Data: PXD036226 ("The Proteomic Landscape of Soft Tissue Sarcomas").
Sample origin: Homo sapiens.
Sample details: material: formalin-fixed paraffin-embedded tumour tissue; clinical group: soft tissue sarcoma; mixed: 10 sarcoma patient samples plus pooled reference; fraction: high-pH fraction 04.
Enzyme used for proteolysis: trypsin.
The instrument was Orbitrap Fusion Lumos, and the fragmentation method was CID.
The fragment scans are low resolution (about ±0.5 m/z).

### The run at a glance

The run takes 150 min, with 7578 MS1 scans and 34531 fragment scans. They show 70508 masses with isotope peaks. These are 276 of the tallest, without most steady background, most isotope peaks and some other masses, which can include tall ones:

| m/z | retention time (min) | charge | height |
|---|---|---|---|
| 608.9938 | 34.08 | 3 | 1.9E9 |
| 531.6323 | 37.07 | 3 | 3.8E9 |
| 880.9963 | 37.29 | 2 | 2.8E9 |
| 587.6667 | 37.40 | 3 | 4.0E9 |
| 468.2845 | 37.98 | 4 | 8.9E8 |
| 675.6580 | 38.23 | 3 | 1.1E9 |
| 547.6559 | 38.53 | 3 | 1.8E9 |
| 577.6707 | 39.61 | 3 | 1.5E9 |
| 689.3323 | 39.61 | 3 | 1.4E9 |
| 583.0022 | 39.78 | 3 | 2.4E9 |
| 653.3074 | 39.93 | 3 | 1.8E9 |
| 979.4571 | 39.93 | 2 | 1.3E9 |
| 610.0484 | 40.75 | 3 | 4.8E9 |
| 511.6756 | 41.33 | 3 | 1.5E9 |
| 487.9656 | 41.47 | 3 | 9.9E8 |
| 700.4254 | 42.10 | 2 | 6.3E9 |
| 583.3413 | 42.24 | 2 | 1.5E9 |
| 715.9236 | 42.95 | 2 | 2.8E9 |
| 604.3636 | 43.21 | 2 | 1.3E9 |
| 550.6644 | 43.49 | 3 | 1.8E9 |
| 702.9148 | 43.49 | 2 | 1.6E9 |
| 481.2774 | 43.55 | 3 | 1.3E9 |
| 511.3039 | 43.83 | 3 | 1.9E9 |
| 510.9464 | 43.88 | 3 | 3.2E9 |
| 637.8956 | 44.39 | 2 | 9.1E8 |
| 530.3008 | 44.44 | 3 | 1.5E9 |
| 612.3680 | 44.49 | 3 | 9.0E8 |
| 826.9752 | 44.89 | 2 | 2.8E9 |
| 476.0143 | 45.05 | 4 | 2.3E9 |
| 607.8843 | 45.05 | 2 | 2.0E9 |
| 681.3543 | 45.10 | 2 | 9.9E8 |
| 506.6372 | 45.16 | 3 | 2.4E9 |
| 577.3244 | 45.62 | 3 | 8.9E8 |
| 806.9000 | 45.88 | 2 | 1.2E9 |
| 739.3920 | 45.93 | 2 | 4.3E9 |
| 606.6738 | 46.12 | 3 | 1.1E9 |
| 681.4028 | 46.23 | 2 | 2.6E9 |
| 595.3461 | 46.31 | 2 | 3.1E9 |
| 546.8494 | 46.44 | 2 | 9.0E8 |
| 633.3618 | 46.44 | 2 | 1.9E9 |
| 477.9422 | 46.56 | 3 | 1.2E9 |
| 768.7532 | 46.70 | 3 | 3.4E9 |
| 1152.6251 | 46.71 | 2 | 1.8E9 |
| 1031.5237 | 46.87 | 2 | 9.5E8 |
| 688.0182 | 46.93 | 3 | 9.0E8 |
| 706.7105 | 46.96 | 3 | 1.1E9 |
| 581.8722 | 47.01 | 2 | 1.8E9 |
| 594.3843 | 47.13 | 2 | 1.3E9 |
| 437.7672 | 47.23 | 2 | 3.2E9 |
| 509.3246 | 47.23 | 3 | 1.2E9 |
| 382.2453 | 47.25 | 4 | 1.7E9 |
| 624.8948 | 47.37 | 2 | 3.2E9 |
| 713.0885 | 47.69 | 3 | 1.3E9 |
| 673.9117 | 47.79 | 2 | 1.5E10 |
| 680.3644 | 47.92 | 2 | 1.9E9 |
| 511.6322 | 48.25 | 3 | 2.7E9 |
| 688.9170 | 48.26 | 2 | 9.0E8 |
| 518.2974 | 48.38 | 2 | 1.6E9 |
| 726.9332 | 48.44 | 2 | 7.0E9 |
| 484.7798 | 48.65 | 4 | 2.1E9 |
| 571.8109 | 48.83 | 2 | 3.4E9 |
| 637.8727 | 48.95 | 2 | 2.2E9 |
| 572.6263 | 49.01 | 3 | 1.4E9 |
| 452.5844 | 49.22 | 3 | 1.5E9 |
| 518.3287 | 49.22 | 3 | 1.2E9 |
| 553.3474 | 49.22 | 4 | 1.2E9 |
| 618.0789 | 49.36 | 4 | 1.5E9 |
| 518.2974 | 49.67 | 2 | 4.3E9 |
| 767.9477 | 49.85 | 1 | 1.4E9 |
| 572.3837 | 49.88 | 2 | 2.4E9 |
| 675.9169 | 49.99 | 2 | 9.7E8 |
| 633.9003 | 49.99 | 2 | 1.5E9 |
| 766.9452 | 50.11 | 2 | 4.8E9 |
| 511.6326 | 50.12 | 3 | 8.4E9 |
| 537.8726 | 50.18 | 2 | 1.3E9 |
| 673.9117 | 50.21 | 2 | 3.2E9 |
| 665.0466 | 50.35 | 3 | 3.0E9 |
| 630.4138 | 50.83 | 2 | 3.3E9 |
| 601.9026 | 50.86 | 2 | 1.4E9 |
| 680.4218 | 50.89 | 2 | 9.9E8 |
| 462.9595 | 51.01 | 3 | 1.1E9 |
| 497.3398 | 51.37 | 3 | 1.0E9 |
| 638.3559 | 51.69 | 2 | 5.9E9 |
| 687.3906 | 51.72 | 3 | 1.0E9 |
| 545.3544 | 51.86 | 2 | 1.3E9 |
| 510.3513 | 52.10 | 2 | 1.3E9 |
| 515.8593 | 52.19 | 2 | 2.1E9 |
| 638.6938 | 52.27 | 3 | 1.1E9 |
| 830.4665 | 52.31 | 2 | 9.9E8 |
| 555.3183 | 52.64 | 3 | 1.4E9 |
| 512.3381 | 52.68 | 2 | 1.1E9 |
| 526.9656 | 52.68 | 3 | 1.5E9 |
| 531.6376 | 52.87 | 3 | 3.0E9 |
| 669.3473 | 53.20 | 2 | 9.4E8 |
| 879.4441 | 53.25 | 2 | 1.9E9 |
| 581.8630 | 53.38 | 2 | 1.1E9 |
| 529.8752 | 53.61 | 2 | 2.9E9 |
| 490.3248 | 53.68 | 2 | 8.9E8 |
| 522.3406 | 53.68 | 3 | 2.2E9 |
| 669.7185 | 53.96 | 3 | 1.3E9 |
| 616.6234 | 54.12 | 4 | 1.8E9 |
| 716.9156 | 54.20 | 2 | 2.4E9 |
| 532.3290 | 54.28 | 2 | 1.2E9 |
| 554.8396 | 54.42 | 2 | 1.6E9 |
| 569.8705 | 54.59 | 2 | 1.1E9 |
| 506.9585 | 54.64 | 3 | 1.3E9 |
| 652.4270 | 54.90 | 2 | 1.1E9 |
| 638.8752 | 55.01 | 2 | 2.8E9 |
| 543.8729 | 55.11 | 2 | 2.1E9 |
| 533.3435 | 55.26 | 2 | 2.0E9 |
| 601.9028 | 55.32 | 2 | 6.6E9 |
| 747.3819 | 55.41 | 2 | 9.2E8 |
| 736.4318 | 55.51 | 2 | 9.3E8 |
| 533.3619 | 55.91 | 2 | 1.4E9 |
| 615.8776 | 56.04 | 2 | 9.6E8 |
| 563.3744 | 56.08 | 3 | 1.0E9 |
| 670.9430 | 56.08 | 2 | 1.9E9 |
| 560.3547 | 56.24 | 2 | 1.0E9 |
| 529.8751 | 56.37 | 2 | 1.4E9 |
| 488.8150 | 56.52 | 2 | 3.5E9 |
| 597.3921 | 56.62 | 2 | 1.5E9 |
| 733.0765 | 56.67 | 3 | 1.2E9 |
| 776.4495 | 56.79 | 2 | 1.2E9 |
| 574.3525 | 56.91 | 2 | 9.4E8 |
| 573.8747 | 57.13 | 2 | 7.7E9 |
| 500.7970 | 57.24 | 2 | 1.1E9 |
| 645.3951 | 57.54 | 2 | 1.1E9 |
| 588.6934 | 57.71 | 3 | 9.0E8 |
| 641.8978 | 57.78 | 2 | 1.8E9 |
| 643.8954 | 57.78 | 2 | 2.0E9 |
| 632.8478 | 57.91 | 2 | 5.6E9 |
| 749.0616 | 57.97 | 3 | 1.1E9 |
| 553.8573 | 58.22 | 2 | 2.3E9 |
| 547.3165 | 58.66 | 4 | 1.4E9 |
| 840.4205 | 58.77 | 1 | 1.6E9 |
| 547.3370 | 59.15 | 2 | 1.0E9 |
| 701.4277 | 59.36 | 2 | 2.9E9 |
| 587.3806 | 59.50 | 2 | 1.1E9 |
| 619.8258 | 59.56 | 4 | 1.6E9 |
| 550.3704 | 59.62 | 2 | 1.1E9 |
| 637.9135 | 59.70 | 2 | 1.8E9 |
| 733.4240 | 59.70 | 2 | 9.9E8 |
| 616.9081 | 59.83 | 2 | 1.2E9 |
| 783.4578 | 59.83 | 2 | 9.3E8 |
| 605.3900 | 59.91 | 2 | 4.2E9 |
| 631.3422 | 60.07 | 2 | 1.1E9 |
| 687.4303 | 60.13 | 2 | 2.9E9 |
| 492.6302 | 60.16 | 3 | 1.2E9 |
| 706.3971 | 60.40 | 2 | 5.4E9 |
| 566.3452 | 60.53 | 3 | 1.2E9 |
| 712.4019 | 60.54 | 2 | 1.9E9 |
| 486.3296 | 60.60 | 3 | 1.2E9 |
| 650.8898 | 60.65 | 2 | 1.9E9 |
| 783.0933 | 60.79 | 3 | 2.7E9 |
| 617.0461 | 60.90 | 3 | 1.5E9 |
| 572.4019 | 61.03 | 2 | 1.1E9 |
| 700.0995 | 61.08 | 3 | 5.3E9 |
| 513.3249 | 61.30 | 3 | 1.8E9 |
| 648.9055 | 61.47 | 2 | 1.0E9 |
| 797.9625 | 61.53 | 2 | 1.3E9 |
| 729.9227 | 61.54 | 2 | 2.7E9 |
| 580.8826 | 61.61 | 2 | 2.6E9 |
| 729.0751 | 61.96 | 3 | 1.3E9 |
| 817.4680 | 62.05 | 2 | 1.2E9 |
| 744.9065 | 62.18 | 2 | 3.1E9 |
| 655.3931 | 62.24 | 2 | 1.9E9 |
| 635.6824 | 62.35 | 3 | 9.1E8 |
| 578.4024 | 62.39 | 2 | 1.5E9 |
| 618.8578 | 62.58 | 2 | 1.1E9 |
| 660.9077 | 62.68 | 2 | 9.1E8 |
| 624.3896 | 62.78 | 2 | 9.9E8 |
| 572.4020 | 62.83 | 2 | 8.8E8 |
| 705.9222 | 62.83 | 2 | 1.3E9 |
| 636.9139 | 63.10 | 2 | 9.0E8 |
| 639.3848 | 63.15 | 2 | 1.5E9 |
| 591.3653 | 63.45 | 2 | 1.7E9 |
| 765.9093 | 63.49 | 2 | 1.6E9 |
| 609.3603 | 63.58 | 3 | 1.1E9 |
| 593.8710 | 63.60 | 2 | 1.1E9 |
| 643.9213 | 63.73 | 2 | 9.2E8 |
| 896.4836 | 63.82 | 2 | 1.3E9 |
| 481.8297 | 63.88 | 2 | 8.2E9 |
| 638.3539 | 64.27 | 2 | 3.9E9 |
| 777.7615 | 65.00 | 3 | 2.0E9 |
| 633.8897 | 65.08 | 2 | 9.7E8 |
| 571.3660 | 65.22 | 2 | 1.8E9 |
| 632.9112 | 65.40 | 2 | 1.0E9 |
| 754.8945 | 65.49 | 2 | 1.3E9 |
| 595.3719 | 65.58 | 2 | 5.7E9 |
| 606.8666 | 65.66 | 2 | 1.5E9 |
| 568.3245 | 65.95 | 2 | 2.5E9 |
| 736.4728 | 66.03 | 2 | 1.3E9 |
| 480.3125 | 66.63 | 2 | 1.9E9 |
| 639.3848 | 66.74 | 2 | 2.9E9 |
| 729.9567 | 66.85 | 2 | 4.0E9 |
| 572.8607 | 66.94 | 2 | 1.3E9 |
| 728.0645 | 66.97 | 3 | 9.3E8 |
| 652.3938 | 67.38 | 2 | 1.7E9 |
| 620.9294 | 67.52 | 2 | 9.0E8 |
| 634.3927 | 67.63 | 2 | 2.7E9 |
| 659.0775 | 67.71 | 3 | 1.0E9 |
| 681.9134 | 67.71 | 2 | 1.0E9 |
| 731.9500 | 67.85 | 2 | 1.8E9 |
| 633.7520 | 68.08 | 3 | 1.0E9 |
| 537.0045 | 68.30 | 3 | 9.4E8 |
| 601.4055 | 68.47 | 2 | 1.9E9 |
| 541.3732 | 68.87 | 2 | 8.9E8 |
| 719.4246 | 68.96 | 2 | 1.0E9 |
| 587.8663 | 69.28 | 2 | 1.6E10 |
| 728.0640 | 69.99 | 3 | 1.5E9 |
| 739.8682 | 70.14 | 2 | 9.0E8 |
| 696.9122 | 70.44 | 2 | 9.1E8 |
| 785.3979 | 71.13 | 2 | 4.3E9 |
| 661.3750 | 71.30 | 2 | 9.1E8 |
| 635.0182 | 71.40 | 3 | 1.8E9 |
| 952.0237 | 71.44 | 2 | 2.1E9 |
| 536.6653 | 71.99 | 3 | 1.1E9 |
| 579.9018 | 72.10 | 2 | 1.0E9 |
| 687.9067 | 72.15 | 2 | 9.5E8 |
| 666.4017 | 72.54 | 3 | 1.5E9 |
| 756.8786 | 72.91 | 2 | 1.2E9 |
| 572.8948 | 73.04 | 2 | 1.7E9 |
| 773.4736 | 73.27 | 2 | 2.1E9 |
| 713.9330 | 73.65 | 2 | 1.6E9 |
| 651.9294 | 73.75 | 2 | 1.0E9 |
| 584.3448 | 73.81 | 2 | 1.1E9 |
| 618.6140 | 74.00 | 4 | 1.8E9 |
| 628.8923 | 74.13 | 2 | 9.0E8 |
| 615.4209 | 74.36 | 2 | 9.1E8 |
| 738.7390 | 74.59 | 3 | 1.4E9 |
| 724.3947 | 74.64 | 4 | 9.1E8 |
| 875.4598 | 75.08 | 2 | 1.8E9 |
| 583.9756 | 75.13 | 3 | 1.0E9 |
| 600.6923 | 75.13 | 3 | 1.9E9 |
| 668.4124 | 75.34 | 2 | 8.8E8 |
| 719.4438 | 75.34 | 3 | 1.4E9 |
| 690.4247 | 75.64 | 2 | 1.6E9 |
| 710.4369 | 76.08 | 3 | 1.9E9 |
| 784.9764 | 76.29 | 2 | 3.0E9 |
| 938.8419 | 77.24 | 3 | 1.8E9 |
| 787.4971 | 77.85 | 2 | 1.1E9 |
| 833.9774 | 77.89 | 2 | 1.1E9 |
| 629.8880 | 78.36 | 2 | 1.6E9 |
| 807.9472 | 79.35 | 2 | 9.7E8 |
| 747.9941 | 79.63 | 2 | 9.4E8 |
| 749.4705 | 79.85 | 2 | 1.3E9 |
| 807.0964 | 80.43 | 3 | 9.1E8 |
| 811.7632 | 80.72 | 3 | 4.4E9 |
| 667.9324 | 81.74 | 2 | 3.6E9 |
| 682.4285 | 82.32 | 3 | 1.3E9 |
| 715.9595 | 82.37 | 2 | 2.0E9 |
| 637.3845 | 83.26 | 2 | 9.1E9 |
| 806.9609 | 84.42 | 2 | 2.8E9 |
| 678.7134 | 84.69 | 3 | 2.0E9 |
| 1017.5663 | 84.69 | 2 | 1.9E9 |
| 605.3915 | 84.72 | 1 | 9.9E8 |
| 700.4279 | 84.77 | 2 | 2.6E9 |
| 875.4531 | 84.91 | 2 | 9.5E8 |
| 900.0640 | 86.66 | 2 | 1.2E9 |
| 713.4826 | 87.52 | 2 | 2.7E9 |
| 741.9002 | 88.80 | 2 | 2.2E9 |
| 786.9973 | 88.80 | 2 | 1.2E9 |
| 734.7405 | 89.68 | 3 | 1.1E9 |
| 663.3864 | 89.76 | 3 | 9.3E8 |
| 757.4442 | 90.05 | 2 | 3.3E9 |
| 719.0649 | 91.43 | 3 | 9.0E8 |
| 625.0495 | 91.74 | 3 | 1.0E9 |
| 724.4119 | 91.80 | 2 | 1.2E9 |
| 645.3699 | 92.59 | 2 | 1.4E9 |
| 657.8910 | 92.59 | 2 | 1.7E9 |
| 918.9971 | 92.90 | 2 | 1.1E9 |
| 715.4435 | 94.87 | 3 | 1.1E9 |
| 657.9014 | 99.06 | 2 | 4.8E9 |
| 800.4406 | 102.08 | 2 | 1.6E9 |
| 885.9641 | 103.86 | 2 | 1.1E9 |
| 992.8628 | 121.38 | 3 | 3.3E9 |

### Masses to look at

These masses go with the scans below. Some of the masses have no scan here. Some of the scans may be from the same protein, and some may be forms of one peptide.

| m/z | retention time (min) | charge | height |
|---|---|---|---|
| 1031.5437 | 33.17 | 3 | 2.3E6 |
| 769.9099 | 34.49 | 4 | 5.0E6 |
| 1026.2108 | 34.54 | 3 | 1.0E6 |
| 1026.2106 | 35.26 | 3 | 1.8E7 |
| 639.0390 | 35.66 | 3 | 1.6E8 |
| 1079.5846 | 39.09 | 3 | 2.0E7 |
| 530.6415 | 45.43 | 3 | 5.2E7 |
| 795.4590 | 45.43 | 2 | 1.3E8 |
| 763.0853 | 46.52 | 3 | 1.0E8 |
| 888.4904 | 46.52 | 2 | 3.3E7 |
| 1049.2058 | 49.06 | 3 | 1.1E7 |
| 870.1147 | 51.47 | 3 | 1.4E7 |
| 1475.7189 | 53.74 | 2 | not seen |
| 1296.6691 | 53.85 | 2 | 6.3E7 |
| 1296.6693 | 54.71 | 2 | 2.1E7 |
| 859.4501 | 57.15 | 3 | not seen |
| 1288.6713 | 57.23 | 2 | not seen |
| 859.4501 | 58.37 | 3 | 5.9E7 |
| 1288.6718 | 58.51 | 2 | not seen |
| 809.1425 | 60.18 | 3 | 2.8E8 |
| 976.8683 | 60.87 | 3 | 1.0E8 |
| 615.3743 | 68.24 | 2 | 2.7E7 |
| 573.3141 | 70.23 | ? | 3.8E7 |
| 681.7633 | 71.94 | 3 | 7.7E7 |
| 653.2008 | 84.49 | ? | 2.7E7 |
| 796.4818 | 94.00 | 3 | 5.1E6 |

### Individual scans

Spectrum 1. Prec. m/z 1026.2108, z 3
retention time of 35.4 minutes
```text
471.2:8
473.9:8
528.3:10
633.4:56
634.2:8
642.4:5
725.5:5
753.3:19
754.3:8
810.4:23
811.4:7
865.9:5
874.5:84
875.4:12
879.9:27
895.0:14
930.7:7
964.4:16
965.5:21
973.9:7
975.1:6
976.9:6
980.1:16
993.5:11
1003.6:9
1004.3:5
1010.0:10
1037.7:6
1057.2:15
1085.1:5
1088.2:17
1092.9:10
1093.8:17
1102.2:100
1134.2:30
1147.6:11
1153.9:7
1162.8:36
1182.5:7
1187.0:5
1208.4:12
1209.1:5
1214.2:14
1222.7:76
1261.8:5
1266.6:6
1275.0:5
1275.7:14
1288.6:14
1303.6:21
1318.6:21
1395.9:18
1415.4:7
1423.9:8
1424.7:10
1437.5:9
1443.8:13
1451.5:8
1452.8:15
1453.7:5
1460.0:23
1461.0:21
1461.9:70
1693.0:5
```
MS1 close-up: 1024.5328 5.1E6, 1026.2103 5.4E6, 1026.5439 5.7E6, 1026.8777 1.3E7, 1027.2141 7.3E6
Proposed sequence: (+229.16)-GPSGPQGPGGPP(+15.99)GP(+15.99)K(+229.16)GNSGEP(+15.99)GAP(+15.99)GSK(+229.16)
P(correct): 75%
Peak annotations: 471.2 -> b3; 528.3 -> b4; 633.4 -> y4; 634.2 -> y4 13C; 753.3 -> b6; 754.3 -> b6 13C; 810.4 -> b7; 811.4 -> b7 13C; 874.5 -> y7; 875.4 -> y7 13C; 879.9 -> b15++; 895.0 -> y14++; 930.7 -> y26+++; 964.4 -> b9; 965.5 -> b17++; 980.1 -> y16++; 993.5 -> a10; 1003.6 -> y8; 1037.7 -> b19++; 1057.2 -> y18++; 1092.9 -> b20-H2O++; 1102.2 -> b20++; 1134.2 -> y20++; 1147.6 -> y10; 1162.8 -> y21++; 1187.0 -> b22++; 1222.7 -> b23++; 1275.0 -> y23++; 1288.6 -> b13; 1303.6 -> y24++; 1318.6 -> y12; 1395.9 -> y26++

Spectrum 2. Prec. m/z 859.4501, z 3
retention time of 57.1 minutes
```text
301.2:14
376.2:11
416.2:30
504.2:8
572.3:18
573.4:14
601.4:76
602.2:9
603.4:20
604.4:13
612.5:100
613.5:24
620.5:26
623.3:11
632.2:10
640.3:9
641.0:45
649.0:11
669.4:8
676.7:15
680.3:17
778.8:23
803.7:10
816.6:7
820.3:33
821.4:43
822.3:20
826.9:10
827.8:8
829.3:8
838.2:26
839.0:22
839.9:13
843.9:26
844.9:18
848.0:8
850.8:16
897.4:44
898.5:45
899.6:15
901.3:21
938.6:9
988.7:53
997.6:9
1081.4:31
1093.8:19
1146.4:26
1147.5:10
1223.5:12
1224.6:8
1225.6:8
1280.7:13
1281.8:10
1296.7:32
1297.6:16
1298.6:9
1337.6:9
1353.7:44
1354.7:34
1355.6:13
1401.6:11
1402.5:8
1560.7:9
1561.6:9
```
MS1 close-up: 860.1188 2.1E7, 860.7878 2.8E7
Proposed sequence: none found

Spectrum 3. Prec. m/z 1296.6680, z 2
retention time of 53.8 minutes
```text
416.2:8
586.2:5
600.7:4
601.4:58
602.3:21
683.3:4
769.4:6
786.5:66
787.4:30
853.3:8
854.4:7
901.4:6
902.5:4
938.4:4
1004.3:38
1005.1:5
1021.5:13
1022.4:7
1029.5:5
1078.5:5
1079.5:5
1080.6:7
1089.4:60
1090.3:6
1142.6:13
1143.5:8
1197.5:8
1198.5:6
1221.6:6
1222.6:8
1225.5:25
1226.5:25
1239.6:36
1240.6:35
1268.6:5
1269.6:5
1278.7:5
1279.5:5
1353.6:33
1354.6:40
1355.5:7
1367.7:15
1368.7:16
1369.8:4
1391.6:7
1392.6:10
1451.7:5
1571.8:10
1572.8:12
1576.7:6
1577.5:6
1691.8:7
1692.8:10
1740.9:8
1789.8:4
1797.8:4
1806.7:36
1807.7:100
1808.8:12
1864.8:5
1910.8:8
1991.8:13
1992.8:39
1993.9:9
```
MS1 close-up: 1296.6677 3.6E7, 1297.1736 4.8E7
Proposed sequence: (+229.16)-GEP(+15.99)GPP(+15.99)GPAGFAGPP(+15.99)GADGQPGAK(+229.16)
P(correct): 70%
Peak annotations: 416.2 -> b2; 586.2 -> b4; 601.4 -> y4; 602.3 -> y4 13C; 683.3 -> b5; 769.4 -> y6-NH3; 786.5 -> y6; 787.4 -> y6 13C; 853.3 -> b7; 901.4 -> y7; 902.5 -> y7 13C; 1004.3 -> y20++; 1021.5 -> b9; 1022.4 -> b9 13C; 1029.5 -> y9; 1078.5 -> b10; 1089.4 -> y22++; 1142.6 -> y10; 1143.5 -> y10 13C; 1197.5 -> a11; 1221.6 -> y11-H2O; 1222.6 -> y11-NH3; 1225.5 -> b11; 1239.6 -> y11; 1240.6 -> y11 13C; 1268.6 -> a12; 1353.6 -> b13; 1367.7 -> y13; 1571.8 -> y15; 1572.8 -> y15 13C; 1691.8 -> b17; 1789.8 -> b18-NH3; 1806.7 -> b18; 1991.8 -> b20

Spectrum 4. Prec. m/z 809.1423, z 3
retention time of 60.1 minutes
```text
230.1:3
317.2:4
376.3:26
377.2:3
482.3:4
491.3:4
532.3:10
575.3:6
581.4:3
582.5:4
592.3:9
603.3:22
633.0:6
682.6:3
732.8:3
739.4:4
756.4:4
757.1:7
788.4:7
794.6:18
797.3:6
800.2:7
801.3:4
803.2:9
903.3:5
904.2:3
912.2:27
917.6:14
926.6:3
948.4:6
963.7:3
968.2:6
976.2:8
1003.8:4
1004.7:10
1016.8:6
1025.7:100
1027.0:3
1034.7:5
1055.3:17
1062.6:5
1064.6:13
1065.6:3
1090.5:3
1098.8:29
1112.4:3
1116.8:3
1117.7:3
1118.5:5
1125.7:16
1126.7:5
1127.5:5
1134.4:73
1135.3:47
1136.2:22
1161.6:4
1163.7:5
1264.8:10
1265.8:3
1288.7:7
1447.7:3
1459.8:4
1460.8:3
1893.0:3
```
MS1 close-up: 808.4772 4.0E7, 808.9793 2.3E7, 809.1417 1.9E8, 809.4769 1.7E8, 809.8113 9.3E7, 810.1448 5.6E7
Proposed sequence: unassigned

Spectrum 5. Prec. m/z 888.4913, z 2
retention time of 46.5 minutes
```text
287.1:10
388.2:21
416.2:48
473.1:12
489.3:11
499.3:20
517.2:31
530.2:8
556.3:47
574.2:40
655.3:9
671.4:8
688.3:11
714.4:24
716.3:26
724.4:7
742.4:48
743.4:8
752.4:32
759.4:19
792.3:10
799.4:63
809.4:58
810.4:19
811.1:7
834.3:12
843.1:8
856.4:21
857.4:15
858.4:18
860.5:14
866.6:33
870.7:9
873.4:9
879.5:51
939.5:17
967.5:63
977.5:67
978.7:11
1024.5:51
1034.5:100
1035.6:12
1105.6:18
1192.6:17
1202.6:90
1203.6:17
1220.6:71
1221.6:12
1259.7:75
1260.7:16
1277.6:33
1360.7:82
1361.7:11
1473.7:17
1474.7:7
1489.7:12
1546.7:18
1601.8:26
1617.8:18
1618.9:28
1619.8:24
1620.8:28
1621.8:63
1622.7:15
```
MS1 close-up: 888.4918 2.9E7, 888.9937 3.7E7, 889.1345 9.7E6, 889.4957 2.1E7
Proposed sequence: (+229.16)-GETGPAGPAGPVGPVGAR
P(correct): 99%
Peak annotations: 287.1 -> b1; 388.2 -> a2; 416.2 -> b2; 489.3 -> a3 or y11++; 499.3 -> y5; 517.2 -> b3; 556.3 -> y6; 574.2 -> b4; 655.3 -> y7; 671.4 -> b5; 714.4 -> a6; 724.4 -> b6-H2O; 742.4 -> b6; 743.4 -> b6 13C; 752.4 -> y8; 792.3 -> y9-NH3; 799.4 -> b7; 809.4 -> y9; 810.4 -> y9 13C; 879.5 -> p-H2O++; 939.5 -> a9; 967.5 -> b9; 977.5 -> y11; 978.7 -> y11 13C; 1024.5 -> b10; 1034.5 -> y12; 1035.6 -> y12 13C; 1105.6 -> y13; 1202.6 -> y14; 1203.6 -> y14 13C; 1220.6 -> b12; 1221.6 -> b12 13C; 1259.7 -> y15; 1260.7 -> y15 13C; 1277.6 -> b13; 1360.7 -> y16; 1361.7 -> y16 13C; 1473.7 -> b15; 1474.7 -> b15 13C; 1489.7 -> y17; 1601.8 -> b17

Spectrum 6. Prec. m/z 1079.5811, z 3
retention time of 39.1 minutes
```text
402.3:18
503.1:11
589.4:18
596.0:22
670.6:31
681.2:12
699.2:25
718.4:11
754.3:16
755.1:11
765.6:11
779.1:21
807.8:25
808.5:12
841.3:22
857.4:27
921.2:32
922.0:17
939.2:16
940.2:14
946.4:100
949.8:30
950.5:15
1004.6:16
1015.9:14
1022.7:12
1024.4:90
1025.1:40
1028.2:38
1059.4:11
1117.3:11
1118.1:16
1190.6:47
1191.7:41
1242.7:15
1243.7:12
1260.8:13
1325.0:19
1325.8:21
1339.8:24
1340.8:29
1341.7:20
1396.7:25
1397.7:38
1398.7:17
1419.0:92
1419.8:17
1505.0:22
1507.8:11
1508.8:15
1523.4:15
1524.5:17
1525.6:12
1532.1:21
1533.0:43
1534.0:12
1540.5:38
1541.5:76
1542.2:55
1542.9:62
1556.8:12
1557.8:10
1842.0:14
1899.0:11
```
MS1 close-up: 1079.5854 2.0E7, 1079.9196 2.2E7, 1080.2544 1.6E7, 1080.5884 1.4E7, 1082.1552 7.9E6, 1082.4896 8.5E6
Proposed sequence: not identified

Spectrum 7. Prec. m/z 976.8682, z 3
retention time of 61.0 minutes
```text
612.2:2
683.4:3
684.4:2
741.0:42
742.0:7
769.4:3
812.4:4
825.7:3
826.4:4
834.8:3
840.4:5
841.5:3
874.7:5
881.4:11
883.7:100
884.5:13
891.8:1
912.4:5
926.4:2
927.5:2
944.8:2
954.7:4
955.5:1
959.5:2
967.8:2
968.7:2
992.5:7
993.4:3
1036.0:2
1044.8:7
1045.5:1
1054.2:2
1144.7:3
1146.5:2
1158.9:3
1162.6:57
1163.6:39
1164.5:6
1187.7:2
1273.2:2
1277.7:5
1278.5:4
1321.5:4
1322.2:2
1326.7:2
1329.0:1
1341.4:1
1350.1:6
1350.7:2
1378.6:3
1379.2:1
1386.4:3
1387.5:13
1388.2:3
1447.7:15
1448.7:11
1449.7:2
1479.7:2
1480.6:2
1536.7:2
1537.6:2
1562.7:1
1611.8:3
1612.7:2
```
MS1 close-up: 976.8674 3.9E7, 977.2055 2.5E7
Proposed sequence: (+229.16)-GPP(+15.99)GSAGAP(+15.99)GK(+229.16)DGLNGLP(+15.99)GPIGP(+15.99)P(+15.99)GPR
P(correct): 35%
Other candidates: (+229.16)-GPP(+15.99)GSAGAP(+15.99)GK(+229.16)DGLNGLP(+15.99)GPIGPP(+15.99)GP(+15.99)R, 30%
Peak annotations, taking the likeliest candidate: 612.2 -> y6; 769.4 -> b7; 840.4 -> b8; 881.4 -> y26+++; 883.7 -> b15++; 912.4 -> b16++; 1162.6 -> y12; 1163.6 -> y12 13C; 1187.7 -> b22++; 1350.7 -> b11-NH3

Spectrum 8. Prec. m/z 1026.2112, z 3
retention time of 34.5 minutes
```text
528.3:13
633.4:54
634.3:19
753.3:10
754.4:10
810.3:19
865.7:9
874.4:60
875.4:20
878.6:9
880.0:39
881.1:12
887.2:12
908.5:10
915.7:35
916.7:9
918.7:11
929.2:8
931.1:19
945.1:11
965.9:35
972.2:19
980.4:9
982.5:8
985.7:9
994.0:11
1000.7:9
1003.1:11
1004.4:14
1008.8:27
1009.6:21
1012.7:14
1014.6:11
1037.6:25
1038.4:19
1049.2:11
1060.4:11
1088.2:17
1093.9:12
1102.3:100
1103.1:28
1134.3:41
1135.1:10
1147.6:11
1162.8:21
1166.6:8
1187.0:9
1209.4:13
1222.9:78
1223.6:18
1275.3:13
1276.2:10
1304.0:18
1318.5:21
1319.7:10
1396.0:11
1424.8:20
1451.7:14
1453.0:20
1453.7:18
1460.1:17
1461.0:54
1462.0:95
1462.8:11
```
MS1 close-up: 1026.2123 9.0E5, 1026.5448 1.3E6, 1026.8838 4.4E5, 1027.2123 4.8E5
Proposed sequence: (+229.16)-GPSGPQGP(+15.99)GGPP(+15.99)GPK(+229.16)GNSGEP(+15.99)GAP(+15.99)GSK(+229.16)
P(correct): 65%
Peak annotations: 528.3 -> b4; 633.4 -> y4; 634.3 -> y4 13C; 753.3 -> b6; 810.3 -> b7; 874.4 -> y7; 875.4 -> y7 13C; 880.0 -> b15++; 887.2 -> y14++; 908.5 -> b16++; 915.7 -> y15++; 965.9 -> b17++; 972.2 -> y16++; 980.4 -> b9; 1037.6 -> b10 or b19++; 1049.2 -> y18++; 1060.4 -> y9; 1102.3 -> b20++; 1134.3 -> y20++ or b11; 1147.6 -> y10; 1162.8 -> y21++; 1187.0 -> b22++; 1222.9 -> b23++; 1275.3 -> y23++; 1318.5 -> y12; 1319.7 -> y12 13C; 1396.0 -> y26++

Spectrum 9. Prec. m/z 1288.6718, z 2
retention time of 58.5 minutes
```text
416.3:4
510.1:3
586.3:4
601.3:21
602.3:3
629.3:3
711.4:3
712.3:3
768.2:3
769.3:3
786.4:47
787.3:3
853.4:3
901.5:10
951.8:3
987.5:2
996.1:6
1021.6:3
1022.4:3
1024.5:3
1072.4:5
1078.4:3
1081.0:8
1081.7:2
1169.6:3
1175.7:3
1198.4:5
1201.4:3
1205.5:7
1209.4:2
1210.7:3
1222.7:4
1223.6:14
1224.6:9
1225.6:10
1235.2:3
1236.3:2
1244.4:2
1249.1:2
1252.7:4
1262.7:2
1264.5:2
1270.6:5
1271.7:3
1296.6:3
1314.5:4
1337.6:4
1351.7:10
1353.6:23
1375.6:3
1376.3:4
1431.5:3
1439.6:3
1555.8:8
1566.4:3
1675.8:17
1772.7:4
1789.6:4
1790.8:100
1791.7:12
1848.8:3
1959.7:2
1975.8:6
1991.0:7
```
Proposed sequence: (+229.16)-GEP(+15.99)GPP(+15.99)GPAGFAGPPGADGQPGAK(+229.16)
P(correct): 70%
Peak annotations: 416.3 -> b2; 586.3 -> b4; 601.3 -> y4; 602.3 -> y4 13C; 711.4 -> y5-H2O; 786.4 -> y6; 787.3 -> y6 13C; 853.4 -> b7; 901.5 -> y7; 996.1 -> y20++; 1021.6 -> b9; 1024.5 -> y21++; 1078.4 -> b10; 1081.0 -> y22++; 1223.6 -> y11; 1224.6 -> y11 13C; 1225.6 -> b11; 1262.7 -> y12-H2O; 1296.6 -> b12; 1351.7 -> y13; 1353.6 -> b13; 1555.8 -> y15; 1675.8 -> b17; 1772.7 -> b18-H2O; 1790.8 -> b18; 1791.7 -> b18 13C; 1975.8 -> b20; 1991.0 -> y20

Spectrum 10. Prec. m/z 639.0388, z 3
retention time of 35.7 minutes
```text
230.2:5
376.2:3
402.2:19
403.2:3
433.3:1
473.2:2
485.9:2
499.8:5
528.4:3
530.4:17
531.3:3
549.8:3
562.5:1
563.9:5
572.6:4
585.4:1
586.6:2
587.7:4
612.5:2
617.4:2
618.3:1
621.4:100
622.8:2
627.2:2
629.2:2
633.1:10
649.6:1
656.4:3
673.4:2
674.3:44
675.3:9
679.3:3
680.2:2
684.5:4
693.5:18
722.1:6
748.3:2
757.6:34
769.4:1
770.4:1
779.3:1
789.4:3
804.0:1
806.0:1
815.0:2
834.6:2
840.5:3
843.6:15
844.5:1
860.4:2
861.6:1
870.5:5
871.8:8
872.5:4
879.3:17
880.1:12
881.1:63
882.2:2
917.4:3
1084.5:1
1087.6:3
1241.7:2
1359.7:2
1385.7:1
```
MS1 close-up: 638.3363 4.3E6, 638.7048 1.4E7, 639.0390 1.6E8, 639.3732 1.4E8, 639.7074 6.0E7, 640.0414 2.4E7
Proposed sequence: no peptide assigned

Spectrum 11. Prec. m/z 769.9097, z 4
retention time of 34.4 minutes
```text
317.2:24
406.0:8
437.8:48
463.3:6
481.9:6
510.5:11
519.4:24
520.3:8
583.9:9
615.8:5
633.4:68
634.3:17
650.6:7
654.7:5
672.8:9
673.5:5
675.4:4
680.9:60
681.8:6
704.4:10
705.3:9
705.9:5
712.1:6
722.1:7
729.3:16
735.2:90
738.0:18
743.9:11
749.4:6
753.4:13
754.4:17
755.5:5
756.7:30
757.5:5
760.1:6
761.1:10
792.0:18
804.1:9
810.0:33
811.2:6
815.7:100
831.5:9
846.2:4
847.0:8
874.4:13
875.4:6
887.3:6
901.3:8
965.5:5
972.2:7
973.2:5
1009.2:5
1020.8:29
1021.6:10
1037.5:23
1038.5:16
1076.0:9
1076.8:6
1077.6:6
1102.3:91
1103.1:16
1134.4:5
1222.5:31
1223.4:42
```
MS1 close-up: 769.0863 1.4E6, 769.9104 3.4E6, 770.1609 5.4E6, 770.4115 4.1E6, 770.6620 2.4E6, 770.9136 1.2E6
Proposed sequence: (+229.16)-GPSGPQGP(+15.99)GGPP(+15.99)GPK(+229.16)GNSGEP(+15.99)GAP(+15.99)GSK(+229.16)
P(correct): 65%
Peak annotations: 317.2 -> y4++; 437.8 -> y7++; 463.3 -> y2; 519.4 -> b10++; 633.4 -> y4; 634.3 -> y4 13C; 680.9 -> y17+++; 704.4 -> y5; 753.4 -> b6; 756.7 -> y20+++; 874.4 -> y7; 875.4 -> y7 13C; 965.5 -> b17++; 972.2 -> y16++; 1009.2 -> b18++; 1020.8 -> y17++; 1037.5 -> b10 or b19++; 1102.3 -> b20++; 1222.5 -> b23++

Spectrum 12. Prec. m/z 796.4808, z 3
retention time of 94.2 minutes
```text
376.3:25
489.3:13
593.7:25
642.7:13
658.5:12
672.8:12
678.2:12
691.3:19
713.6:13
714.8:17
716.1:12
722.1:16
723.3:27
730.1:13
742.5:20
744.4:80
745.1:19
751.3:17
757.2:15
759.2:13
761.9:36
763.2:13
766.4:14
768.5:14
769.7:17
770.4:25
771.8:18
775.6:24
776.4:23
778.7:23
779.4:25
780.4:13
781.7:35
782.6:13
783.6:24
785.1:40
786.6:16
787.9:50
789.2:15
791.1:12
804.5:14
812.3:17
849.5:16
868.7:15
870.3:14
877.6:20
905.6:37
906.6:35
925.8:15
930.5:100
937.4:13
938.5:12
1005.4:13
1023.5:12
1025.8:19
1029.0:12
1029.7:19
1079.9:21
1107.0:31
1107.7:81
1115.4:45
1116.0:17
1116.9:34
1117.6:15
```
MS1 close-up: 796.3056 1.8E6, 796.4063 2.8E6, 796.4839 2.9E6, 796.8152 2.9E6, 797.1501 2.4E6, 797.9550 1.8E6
Proposed sequence: unidentified

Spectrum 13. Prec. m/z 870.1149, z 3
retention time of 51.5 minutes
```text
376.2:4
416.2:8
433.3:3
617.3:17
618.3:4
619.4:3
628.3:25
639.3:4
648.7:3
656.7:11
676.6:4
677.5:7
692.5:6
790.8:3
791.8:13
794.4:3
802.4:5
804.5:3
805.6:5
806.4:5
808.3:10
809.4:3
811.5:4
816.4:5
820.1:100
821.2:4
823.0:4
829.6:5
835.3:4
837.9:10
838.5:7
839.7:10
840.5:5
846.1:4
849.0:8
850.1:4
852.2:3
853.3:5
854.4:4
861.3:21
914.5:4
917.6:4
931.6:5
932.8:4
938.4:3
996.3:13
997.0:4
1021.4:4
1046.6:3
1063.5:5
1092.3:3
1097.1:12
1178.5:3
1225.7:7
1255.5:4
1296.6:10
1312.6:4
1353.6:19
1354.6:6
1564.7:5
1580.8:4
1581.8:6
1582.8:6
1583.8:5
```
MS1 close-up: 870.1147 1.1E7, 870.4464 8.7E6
Proposed sequence: (+229.16)-GEP(+15.99)GPP(+15.99)GPAGFAGPP(+15.99)GADGQP(+15.99)GAK(+229.16)
P(correct): 60%
Peak annotations: 376.2 -> y1; 416.2 -> b2; 617.3 -> y4; 618.3 -> y4 13C; 628.3 -> y11++; 656.7 -> y12++; 692.5 -> y13++; 794.4 -> y15++; 802.4 -> y6; 835.3 -> b7-H2O; 837.9 -> b17-H2O++ or b17-NH3++; 853.3 -> b7; 917.6 -> y7; 996.3 -> b20++; 1021.4 -> b9; 1097.1 -> y22++; 1225.7 -> b11; 1255.5 -> y11; 1296.6 -> b12; 1312.6 -> y12; 1353.6 -> b13; 1354.6 -> b13 13C

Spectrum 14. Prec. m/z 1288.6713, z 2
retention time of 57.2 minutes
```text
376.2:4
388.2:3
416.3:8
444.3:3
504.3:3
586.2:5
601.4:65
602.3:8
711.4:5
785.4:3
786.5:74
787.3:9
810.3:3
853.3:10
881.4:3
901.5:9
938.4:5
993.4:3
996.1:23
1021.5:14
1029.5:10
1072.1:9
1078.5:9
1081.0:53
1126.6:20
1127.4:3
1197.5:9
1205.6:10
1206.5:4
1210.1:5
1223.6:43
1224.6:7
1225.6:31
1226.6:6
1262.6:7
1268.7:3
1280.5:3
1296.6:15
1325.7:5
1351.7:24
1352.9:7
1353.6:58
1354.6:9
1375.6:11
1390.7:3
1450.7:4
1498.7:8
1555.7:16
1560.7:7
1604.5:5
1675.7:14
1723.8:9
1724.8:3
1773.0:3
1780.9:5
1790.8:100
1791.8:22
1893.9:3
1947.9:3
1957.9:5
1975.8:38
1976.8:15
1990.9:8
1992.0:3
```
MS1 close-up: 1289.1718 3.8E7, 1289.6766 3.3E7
Proposed sequence: (+229.16)-GEP(+15.99)GPP(+15.99)GPAGFAGPPGADGQPGAK(+229.16)
P(correct): 70%
Peak annotations: 376.2 -> y1; 388.2 -> a2; 416.3 -> b2; 504.3 -> y3; 586.2 -> b4; 601.4 -> y4; 602.3 -> y4 13C; 711.4 -> y5-H2O; 786.5 -> y6; 787.3 -> y6 13C; 853.3 -> b7; 901.5 -> y7; 938.4 -> y19-H2O++; 993.4 -> a9; 996.1 -> y20++; 1021.5 -> b9; 1029.5 -> y9; 1072.1 -> y22-H2O++; 1078.5 -> b10; 1081.0 -> y22++; 1126.6 -> y10; 1127.4 -> y10 13C; 1197.5 -> a11; 1205.6 -> y11-H2O; 1223.6 -> y11; 1224.6 -> y11 13C; 1225.6 -> b11; 1226.6 -> b11 13C; 1262.6 -> y12-H2O; 1296.6 -> b12; 1325.7 -> a13; 1351.7 -> y13; 1352.9 -> y13 13C; 1353.6 -> b13; 1354.6 -> b13 13C; 1450.7 -> b14; 1498.7 -> y14; 1555.7 -> y15; 1675.7 -> b17; 1723.8 -> y17; 1724.8 -> y17 13C; 1780.9 -> y18; 1790.8 -> b18; 1791.8 -> b18 13C; 1893.9 -> y19; 1947.9 -> a20; 1957.9 -> b20-H2O; 1975.8 -> b20; 1976.8 -> b20 13C; 1990.9 -> y20; 1992.0 -> y20 13C

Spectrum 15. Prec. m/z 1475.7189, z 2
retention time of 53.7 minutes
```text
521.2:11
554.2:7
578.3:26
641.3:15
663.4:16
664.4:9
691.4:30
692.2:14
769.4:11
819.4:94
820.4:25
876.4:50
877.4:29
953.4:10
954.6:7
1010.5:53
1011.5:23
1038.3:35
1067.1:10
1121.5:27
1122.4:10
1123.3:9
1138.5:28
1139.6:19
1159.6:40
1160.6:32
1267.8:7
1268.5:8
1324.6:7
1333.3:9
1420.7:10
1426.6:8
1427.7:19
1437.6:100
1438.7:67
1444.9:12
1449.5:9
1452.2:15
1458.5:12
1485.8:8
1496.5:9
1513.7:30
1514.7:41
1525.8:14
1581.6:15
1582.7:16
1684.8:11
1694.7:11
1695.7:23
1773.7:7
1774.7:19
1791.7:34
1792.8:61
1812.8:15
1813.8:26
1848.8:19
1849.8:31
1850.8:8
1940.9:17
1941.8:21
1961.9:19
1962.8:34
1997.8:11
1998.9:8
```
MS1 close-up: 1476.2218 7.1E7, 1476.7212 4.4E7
Proposed sequence: (+229.16)-GFSGLQGP(+15.99)P(+15.99)GPP(+15.99)GSP(+15.99)GEQGPSGASGPAGPR
P(correct): 75%
Peak annotations: 521.2 -> b3; 554.2 -> y6; 578.3 -> b4; 641.3 -> y7; 663.4 -> a5; 691.4 -> b5; 692.2 -> b5 13C; 769.4 -> y9; 819.4 -> b6; 820.4 -> b6 13C; 876.4 -> b7; 877.4 -> b7 13C; 953.4 -> y11; 954.6 -> y11 13C; 1010.5 -> y12; 1011.5 -> y12 13C; 1038.3 -> y23++; 1121.5 -> y13-NH3 or y25-H2O++; 1138.5 -> y13; 1139.6 -> y13 13C; 1159.6 -> b10; 1160.6 -> b10 13C; 1324.6 -> y15; 1420.7 -> y16-NH3; 1426.6 -> b13; 1437.6 -> y16; 1438.7 -> y16 13C; 1485.8 -> a14; 1513.7 -> b14; 1581.6 -> y18; 1582.7 -> y18 13C; 1694.7 -> y19; 1773.7 -> y20-H2O; 1774.7 -> y20-NH3; 1791.7 -> y20; 1812.8 -> b17; 1848.8 -> y21; 1940.9 -> b18; 1941.8 -> b18 13C; 1961.9 -> y22; 1997.8 -> b19; 1998.9 -> b19 13C

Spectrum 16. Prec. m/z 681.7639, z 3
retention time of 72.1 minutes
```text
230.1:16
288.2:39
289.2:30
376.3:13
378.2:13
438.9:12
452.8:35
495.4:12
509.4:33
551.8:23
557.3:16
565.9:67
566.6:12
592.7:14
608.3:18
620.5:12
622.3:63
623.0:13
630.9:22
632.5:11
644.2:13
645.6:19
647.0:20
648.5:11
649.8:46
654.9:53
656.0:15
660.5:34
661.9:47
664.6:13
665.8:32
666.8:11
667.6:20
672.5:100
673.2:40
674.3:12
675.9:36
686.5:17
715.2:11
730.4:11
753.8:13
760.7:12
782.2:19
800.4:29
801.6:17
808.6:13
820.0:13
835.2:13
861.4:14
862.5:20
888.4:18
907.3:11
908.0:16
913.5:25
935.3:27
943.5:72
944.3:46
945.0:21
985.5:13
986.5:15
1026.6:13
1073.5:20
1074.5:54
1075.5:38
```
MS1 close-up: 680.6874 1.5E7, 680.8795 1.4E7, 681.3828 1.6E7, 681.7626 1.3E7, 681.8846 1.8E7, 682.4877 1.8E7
Proposed sequence: (+229.16)-SSK(+229.16)E(+14.02)LLLQPVTISR
P(correct): 85%
Peak annotations: 288.2 -> y5++; 376.3 -> a2; 452.8 -> b4++; 509.4 -> b5++; 565.9 -> b6++; 622.3 -> b7++; 672.5 -> y6; 675.9 -> p-H2O+++; 686.5 -> b8++; 800.4 -> y7; 835.2 -> b11++; 913.5 -> y8; 935.3 -> b13++; 1026.6 -> y9

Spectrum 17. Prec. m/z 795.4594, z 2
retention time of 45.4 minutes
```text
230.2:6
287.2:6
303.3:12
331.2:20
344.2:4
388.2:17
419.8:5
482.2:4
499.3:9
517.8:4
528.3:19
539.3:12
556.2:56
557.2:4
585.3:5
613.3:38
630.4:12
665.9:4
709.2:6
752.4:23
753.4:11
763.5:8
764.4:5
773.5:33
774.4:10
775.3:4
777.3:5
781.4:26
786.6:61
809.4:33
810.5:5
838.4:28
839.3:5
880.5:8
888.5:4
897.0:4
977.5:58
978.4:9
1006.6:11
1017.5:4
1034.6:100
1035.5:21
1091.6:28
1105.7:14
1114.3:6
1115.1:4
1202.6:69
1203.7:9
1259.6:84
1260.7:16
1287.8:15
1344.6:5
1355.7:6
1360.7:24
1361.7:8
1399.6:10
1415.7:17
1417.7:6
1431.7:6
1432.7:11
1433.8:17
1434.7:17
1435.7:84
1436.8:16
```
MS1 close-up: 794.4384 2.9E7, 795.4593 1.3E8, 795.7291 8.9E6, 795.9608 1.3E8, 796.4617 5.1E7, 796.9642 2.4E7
Compared with scan 5, the neutral mass is about 186.06 Da lighter. The peaks in common include scan 5's y6, y8, y9, y11, y12, y13, y14 and y15. Moved by the same mass: that scan's b3 to 331.2 (b1 here), b4 to 388.2 (b2 here), b7 to 613.3 (b5 here), b9 to 781.4 (b7 here), b10 to 838.4 (b8 here).
Proposed sequence: (+229.16)-TGPAGPAGPVGPVGAR
P(correct): 99%
Peak annotations: 303.3 -> a1 or y3; 331.2 -> b1; 388.2 -> b2; 482.2 -> y5-NH3; 499.3 -> y5; 517.8 -> y12++; 528.3 -> a4; 539.3 -> y6-NH3 or b4-NH3; 556.2 -> y6; 557.2 -> y6 13C; 585.3 -> a5; 613.3 -> b5; 630.4 -> y15++; 752.4 -> y8; 763.5 -> b7-H2O; 781.4 -> b7; 786.6 -> p-H2O++; 809.4 -> y9; 838.4 -> b8; 839.3 -> b8 13C; 880.5 -> y10; 977.5 -> y11; 978.4 -> y11 13C; 1006.6 -> a10; 1034.6 -> y12; 1035.5 -> y12 13C; 1091.6 -> b11; 1105.7 -> y13; 1202.6 -> y14; 1203.7 -> y14 13C; 1259.6 -> y15; 1260.7 -> y15 13C; 1287.8 -> b13; 1344.6 -> b14; 1415.7 -> b15

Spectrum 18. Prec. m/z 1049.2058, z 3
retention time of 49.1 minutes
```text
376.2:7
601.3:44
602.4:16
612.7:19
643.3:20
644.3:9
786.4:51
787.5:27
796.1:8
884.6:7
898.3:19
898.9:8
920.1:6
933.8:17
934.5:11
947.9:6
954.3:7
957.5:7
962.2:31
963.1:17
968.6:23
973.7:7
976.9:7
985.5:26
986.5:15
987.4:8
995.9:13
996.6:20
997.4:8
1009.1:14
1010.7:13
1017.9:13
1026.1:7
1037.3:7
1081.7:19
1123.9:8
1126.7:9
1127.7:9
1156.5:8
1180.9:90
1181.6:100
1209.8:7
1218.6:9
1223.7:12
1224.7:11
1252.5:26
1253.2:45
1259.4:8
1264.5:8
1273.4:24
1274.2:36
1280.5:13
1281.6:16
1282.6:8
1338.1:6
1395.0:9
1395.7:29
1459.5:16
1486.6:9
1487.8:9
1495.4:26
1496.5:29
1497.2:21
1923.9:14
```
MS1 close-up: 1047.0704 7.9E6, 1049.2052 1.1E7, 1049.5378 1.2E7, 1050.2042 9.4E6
Proposed sequence: (+229.16)-GAP(+15.99)GDRGEP(+15.99)GPP(+15.99)GPAGFAGPPGADGQPGAK(+229.16)
P(correct): 25%
Other candidates: (+229.16)-GAP(+15.99)GDRGEP(+15.99)GPPGP(+15.99)AGFAGPPGADGQPGAK(+229.16), 5%
Peak annotations, taking the likeliest candidate: 376.2 -> y1; 601.3 -> y4; 602.4 -> y4 13C; 643.3 -> b5; 644.3 -> b5 13C; 786.4 -> y6; 787.5 -> y6 13C; 796.1 -> b15++; 884.6 -> y7-NH3; 898.3 -> b17++; 933.8 -> b18++; 957.5 -> a8; 962.2 -> b19++; 985.5 -> b8; 986.5 -> b8 13C; 995.9 -> y20++; 1010.7 -> b20++; 1126.7 -> y10; 1180.9 -> b24++; 1223.7 -> y11; 1224.7 -> y11 13C; 1252.5 -> b11 or y25++; 1273.4 -> b26++; 1280.5 -> y12; 1338.1 -> y27++; 1395.0 -> y28++

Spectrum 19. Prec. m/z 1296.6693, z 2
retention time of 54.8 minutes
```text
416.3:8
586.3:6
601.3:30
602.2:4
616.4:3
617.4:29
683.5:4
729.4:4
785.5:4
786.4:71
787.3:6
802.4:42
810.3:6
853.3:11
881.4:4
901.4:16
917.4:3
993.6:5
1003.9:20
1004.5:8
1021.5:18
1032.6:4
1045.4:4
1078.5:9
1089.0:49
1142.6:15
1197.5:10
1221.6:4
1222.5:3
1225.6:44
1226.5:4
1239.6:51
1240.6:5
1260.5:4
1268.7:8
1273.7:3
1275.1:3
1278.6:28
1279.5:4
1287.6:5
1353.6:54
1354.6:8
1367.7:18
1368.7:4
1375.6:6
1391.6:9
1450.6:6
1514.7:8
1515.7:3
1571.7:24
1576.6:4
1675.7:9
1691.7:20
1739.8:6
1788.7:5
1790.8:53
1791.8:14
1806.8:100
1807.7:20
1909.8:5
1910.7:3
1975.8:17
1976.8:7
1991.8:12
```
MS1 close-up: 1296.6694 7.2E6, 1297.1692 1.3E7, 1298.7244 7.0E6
Proposed sequence: (+229.16)-GEP(+15.99)GPP(+15.99)GPAGFAGPP(+15.99)GADGQPGAK(+229.16)
P(correct): 55%
Other candidates: (+229.16)-GEP(+15.99)GPP(+15.99)GPAGFAGPPGADGQP(+15.99)GAK(+229.16), 20%
Peak annotations, taking the likeliest candidate: 416.3 -> b2; 586.3 -> b4; 601.3 -> y4; 602.2 -> y4 13C; 683.5 -> b5; 729.4 -> y5; 786.4 -> y6; 787.3 -> y6 13C; 853.3 -> b7; 901.4 -> y7; 993.6 -> a9; 1003.9 -> y20++; 1021.5 -> b9; 1032.6 -> y21++; 1078.5 -> b10; 1089.0 -> y22++; 1142.6 -> y10; 1197.5 -> a11; 1221.6 -> y11-H2O; 1222.5 -> y11-H2O 13C; 1225.6 -> b11; 1226.5 -> b11 13C; 1239.6 -> y11; 1240.6 -> y11 13C; 1268.7 -> a12; 1278.6 -> y12-H2O or b12-H2O; 1287.6 -> p-H2O++; 1353.6 -> b13; 1354.6 -> b13 13C; 1367.7 -> y13; 1368.7 -> y13 13C; 1450.6 -> b14; 1514.7 -> y14; 1515.7 -> y14 13C; 1571.7 -> y15; 1691.7 -> b17; 1739.8 -> y17; 1788.7 -> b18-H2O; 1806.8 -> b18; 1807.7 -> b18 13C; 1909.8 -> y19; 1910.7 -> y19 13C; 1991.8 -> b20

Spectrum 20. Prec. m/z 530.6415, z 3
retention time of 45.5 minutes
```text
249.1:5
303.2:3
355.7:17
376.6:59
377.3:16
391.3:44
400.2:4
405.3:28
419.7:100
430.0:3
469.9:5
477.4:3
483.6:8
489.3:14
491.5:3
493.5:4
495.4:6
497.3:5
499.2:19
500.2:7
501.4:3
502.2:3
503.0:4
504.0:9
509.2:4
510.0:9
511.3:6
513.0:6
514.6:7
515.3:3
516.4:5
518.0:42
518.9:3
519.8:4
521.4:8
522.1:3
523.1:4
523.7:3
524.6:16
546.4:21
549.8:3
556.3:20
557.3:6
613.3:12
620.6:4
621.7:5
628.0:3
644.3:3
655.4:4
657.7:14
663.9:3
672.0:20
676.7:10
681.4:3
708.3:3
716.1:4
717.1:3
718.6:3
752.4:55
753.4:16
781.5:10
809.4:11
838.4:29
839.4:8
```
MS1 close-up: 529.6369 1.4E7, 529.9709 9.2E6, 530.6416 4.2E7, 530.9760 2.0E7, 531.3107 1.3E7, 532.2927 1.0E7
The same neutral mass as scan 17, in a different charge state and at about the same time. The peaks in common include scan 17's b5, b7, b8, y5, y8 and y9.
Proposed sequence: (+229.16)-TGPAGPAGPVGPVGAR
P(correct): 90%
Peak annotations: 355.7 -> b6++; 376.6 -> y8++; 391.3 -> b7++; 405.3 -> y9++; 419.7 -> b8++; 489.3 -> y11++; 499.2 -> y5; 500.2 -> y5 13C; 518.0 -> y12++ or b10++; 524.6 -> p-H2O+++; 546.4 -> b11++; 556.3 -> y6 or b4; 613.3 -> b5; 655.4 -> y7; 752.4 -> y8; 753.4 -> y8 13C; 781.5 -> b7; 809.4 -> y9; 838.4 -> b8; 839.4 -> b8 13C

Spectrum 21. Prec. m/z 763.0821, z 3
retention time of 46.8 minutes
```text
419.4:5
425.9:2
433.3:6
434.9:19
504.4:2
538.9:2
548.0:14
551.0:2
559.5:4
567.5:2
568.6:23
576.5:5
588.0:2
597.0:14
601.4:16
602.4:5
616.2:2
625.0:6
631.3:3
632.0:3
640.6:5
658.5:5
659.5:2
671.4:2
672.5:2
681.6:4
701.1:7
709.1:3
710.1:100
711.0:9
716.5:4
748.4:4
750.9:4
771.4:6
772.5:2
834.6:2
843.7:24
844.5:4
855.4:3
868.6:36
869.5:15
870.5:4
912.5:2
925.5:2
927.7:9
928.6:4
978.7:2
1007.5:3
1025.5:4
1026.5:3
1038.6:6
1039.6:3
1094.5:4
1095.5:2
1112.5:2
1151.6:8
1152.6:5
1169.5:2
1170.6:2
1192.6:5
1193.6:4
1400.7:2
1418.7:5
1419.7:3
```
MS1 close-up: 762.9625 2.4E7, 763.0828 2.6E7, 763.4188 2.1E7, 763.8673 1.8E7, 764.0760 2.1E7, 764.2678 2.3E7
Proposed sequence: (+229.16)-VGPP(+15.99)GP(+15.99)SGNAGPP(+15.99)GPP(+15.99)GPAGK(+229.16)
P(correct): 35%
Other candidates: (+229.16)-VGP(+15.99)P(+15.99)GPSGNAGPP(+15.99)GPP(+15.99)GPAGK(+229.16), 35%
Peak annotations, taking the likeliest candidate: 433.3 -> y2; 434.9 -> y7++; 568.6 -> y10++; 597.0 -> y11++; 601.4 -> y4; 602.4 -> y4 13C; 658.5 -> y5; 659.5 -> y5 13C; 710.1 -> b14++; 748.4 -> b6-H2O; 771.4 -> y6; 772.5 -> y6 13C; 843.7 -> b17++; 868.6 -> y7; 869.5 -> y7 13C; 925.5 -> y8; 927.7 -> b19++; 1007.5 -> b9-NH3; 1038.6 -> y9; 1039.6 -> y9 13C; 1192.6 -> y11; 1193.6 -> y11 13C

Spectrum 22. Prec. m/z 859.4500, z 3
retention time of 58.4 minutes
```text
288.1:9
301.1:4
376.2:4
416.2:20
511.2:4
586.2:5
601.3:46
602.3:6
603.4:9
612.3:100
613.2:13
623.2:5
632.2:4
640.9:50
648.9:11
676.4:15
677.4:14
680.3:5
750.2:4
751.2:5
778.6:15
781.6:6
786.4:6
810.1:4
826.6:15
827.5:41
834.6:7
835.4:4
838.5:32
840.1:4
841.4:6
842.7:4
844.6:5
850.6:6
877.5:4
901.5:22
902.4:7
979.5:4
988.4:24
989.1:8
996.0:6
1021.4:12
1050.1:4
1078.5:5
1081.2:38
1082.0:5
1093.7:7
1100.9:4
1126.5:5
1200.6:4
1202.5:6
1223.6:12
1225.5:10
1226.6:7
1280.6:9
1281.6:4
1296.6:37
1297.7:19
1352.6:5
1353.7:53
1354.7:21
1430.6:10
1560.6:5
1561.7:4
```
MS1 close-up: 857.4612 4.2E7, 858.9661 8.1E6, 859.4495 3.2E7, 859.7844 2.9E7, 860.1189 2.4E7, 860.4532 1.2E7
Proposed sequence: (+229.16)-GEP(+15.99)GPP(+15.99)GPAGFAGPPGADGQPGAK(+229.16)
P(correct): 70%
Peak annotations: 301.1 -> y4++; 376.2 -> y1; 416.2 -> b2; 586.2 -> b4; 601.3 -> y4; 602.3 -> y4 13C; 612.3 -> y11++; 640.9 -> y12++; 648.9 -> b12++; 676.4 -> y13++; 778.6 -> y15++; 786.4 -> y6; 838.5 -> b17++; 901.5 -> y7; 902.4 -> y7 13C; 979.5 -> b20-H2O++; 988.4 -> b20++; 996.0 -> y20++; 1021.4 -> b9; 1078.5 -> b10; 1081.2 -> y22++; 1126.5 -> y10; 1223.6 -> y11; 1225.5 -> b11; 1226.6 -> b11 13C; 1280.6 -> y12; 1281.6 -> y12 13C; 1296.6 -> b12; 1297.7 -> b12 13C; 1353.7 -> b13; 1354.7 -> b13 13C

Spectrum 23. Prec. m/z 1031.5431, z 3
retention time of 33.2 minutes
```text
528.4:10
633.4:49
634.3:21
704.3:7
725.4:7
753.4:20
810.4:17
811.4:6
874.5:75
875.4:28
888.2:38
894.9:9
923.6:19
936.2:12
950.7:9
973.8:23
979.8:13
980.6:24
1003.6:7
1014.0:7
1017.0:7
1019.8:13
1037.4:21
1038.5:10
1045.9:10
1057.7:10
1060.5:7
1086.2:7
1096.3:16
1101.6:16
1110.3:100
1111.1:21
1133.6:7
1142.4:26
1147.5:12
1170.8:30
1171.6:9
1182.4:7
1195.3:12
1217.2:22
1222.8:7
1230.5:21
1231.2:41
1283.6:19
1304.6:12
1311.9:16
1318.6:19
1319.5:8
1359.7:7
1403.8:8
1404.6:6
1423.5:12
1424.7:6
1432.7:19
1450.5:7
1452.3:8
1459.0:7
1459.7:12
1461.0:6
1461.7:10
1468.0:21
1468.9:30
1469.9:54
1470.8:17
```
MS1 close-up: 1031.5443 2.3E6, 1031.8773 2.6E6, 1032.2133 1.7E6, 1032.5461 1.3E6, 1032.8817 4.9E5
Proposed sequence: (+229.16)-GPSGPQGP(+15.99)GGPP(+15.99)GP(+15.99)K(+229.16)GNSGEP(+15.99)GAP(+15.99)GSK(+229.16)
P(correct): 65%
Peak annotations: 528.4 -> b4; 633.4 -> y4; 634.3 -> y4 13C; 704.3 -> y5; 725.4 -> a6; 753.4 -> b6; 810.4 -> b7; 811.4 -> b7 13C; 874.5 -> y7; 875.4 -> y7 13C; 888.2 -> b15++; 894.9 -> y14++; 923.6 -> y15++ or b8; 936.2 -> y26+++; 973.8 -> b17++; 1003.6 -> y8; 1017.0 -> b18++; 1045.9 -> b19++; 1060.5 -> y9; 1110.3 -> b20++; 1142.4 -> y20++; 1147.5 -> y10; 1170.8 -> y21++; 1195.3 -> b22++; 1230.5 -> b23++ or b12-NH3; 1283.6 -> y23++; 1304.6 -> b13; 1311.9 -> y24++; 1318.6 -> y12; 1319.5 -> y12 13C; 1403.8 -> y26++

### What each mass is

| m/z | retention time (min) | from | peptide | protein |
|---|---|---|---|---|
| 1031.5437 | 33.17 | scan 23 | (+229.16)-GPSGPQGP(+15.99)GGPP(+15.99)GP(+15.99)K(+229.16)GNSGEP(+15.99)GAP(+15.99)GSK(+229.16) (uncertain) | COL1A1, if the peptide is right |
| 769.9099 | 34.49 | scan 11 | (+229.16)-GPSGPQGP(+15.99)GGPP(+15.99)GPK(+229.16)GNSGEP(+15.99)GAP(+15.99)GSK(+229.16) (uncertain) | COL1A1, if the peptide is right |
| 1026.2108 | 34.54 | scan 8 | (+229.16)-GPSGPQGP(+15.99)GGPP(+15.99)GPK(+229.16)GNSGEP(+15.99)GAP(+15.99)GSK(+229.16) (uncertain) | COL1A1, if the peptide is right |
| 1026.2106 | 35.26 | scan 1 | (+229.16)-GPSGPQGPGGPP(+15.99)GP(+15.99)K(+229.16)GNSGEP(+15.99)GAP(+15.99)GSK(+229.16) (uncertain) | COL1A1, if the peptide is right |
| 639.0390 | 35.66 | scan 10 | unlabelled | - |
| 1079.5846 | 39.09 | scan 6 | unlabelled | - |
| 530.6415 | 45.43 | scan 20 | (+229.16)-TGPAGPAGPVGPVGAR | COL1A1 |
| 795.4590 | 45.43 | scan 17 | (+229.16)-TGPAGPAGPVGPVGAR | COL1A1 |
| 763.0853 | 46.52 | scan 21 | (+229.16)-VGPP(+15.99)GP(+15.99)SGNAGPP(+15.99)GPP(+15.99)GPAGK(+229.16) (only a guess) | COL1A1, if the peptide is right |
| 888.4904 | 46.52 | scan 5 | (+229.16)-GETGPAGPAGPVGPVGAR | COL1A1 |
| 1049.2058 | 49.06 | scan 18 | (+229.16)-GAP(+15.99)GDRGEP(+15.99)GPP(+15.99)GPAGFAGPPGADGQPGAK(+229.16) (only a guess) | COL1A1, if the peptide is right |
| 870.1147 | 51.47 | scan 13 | (+229.16)-GEP(+15.99)GPP(+15.99)GPAGFAGPP(+15.99)GADGQP(+15.99)GAK(+229.16) (uncertain) | COL1A1, if the peptide is right |
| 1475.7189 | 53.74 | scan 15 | (+229.16)-GFSGLQGP(+15.99)P(+15.99)GPP(+15.99)GSP(+15.99)GEQGPSGASGPAGPR (uncertain) | COL1A1, if the peptide is right |
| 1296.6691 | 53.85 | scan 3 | (+229.16)-GEP(+15.99)GPP(+15.99)GPAGFAGPP(+15.99)GADGQPGAK(+229.16) (uncertain) | COL1A1, if the peptide is right |
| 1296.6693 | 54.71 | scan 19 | (+229.16)-GEP(+15.99)GPP(+15.99)GPAGFAGPP(+15.99)GADGQPGAK(+229.16) (uncertain) | COL1A1, if the peptide is right |
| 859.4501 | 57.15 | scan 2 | unlabelled | - |
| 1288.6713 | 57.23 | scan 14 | (+229.16)-GEP(+15.99)GPP(+15.99)GPAGFAGPPGADGQPGAK(+229.16) (uncertain) | COL1A1, if the peptide is right |
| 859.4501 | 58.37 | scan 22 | (+229.16)-GEP(+15.99)GPP(+15.99)GPAGFAGPPGADGQPGAK(+229.16) (uncertain) | COL1A1, if the peptide is right |
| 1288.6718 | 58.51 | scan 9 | (+229.16)-GEP(+15.99)GPP(+15.99)GPAGFAGPPGADGQPGAK(+229.16) (uncertain) | COL1A1, if the peptide is right |
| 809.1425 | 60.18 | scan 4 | unlabelled | - |
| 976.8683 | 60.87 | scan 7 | (+229.16)-GPP(+15.99)GSAGAP(+15.99)GK(+229.16)DGLNGLP(+15.99)GPIGP(+15.99)P(+15.99)GPR (only a guess) | COL1A1, if the peptide is right |
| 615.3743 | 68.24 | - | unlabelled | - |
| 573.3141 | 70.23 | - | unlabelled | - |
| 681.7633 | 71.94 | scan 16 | (+229.16)-SSK(+229.16)E(+14.02)LLLQPVTISR | ARPC4 |
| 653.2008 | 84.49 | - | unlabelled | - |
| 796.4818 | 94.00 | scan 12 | unlabelled | - |

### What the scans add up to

- Scans 5, 17 and 20: 2 peptides of Collagen alpha-1(I) chain (COL1A1, P02452). These scans cover residues 1067-1084 of its 1464 residues. Scans 1, 3, 7, 8, 9, 11, 13, 14, 15, 18, 19, 21, 22 and 23 may belong here too.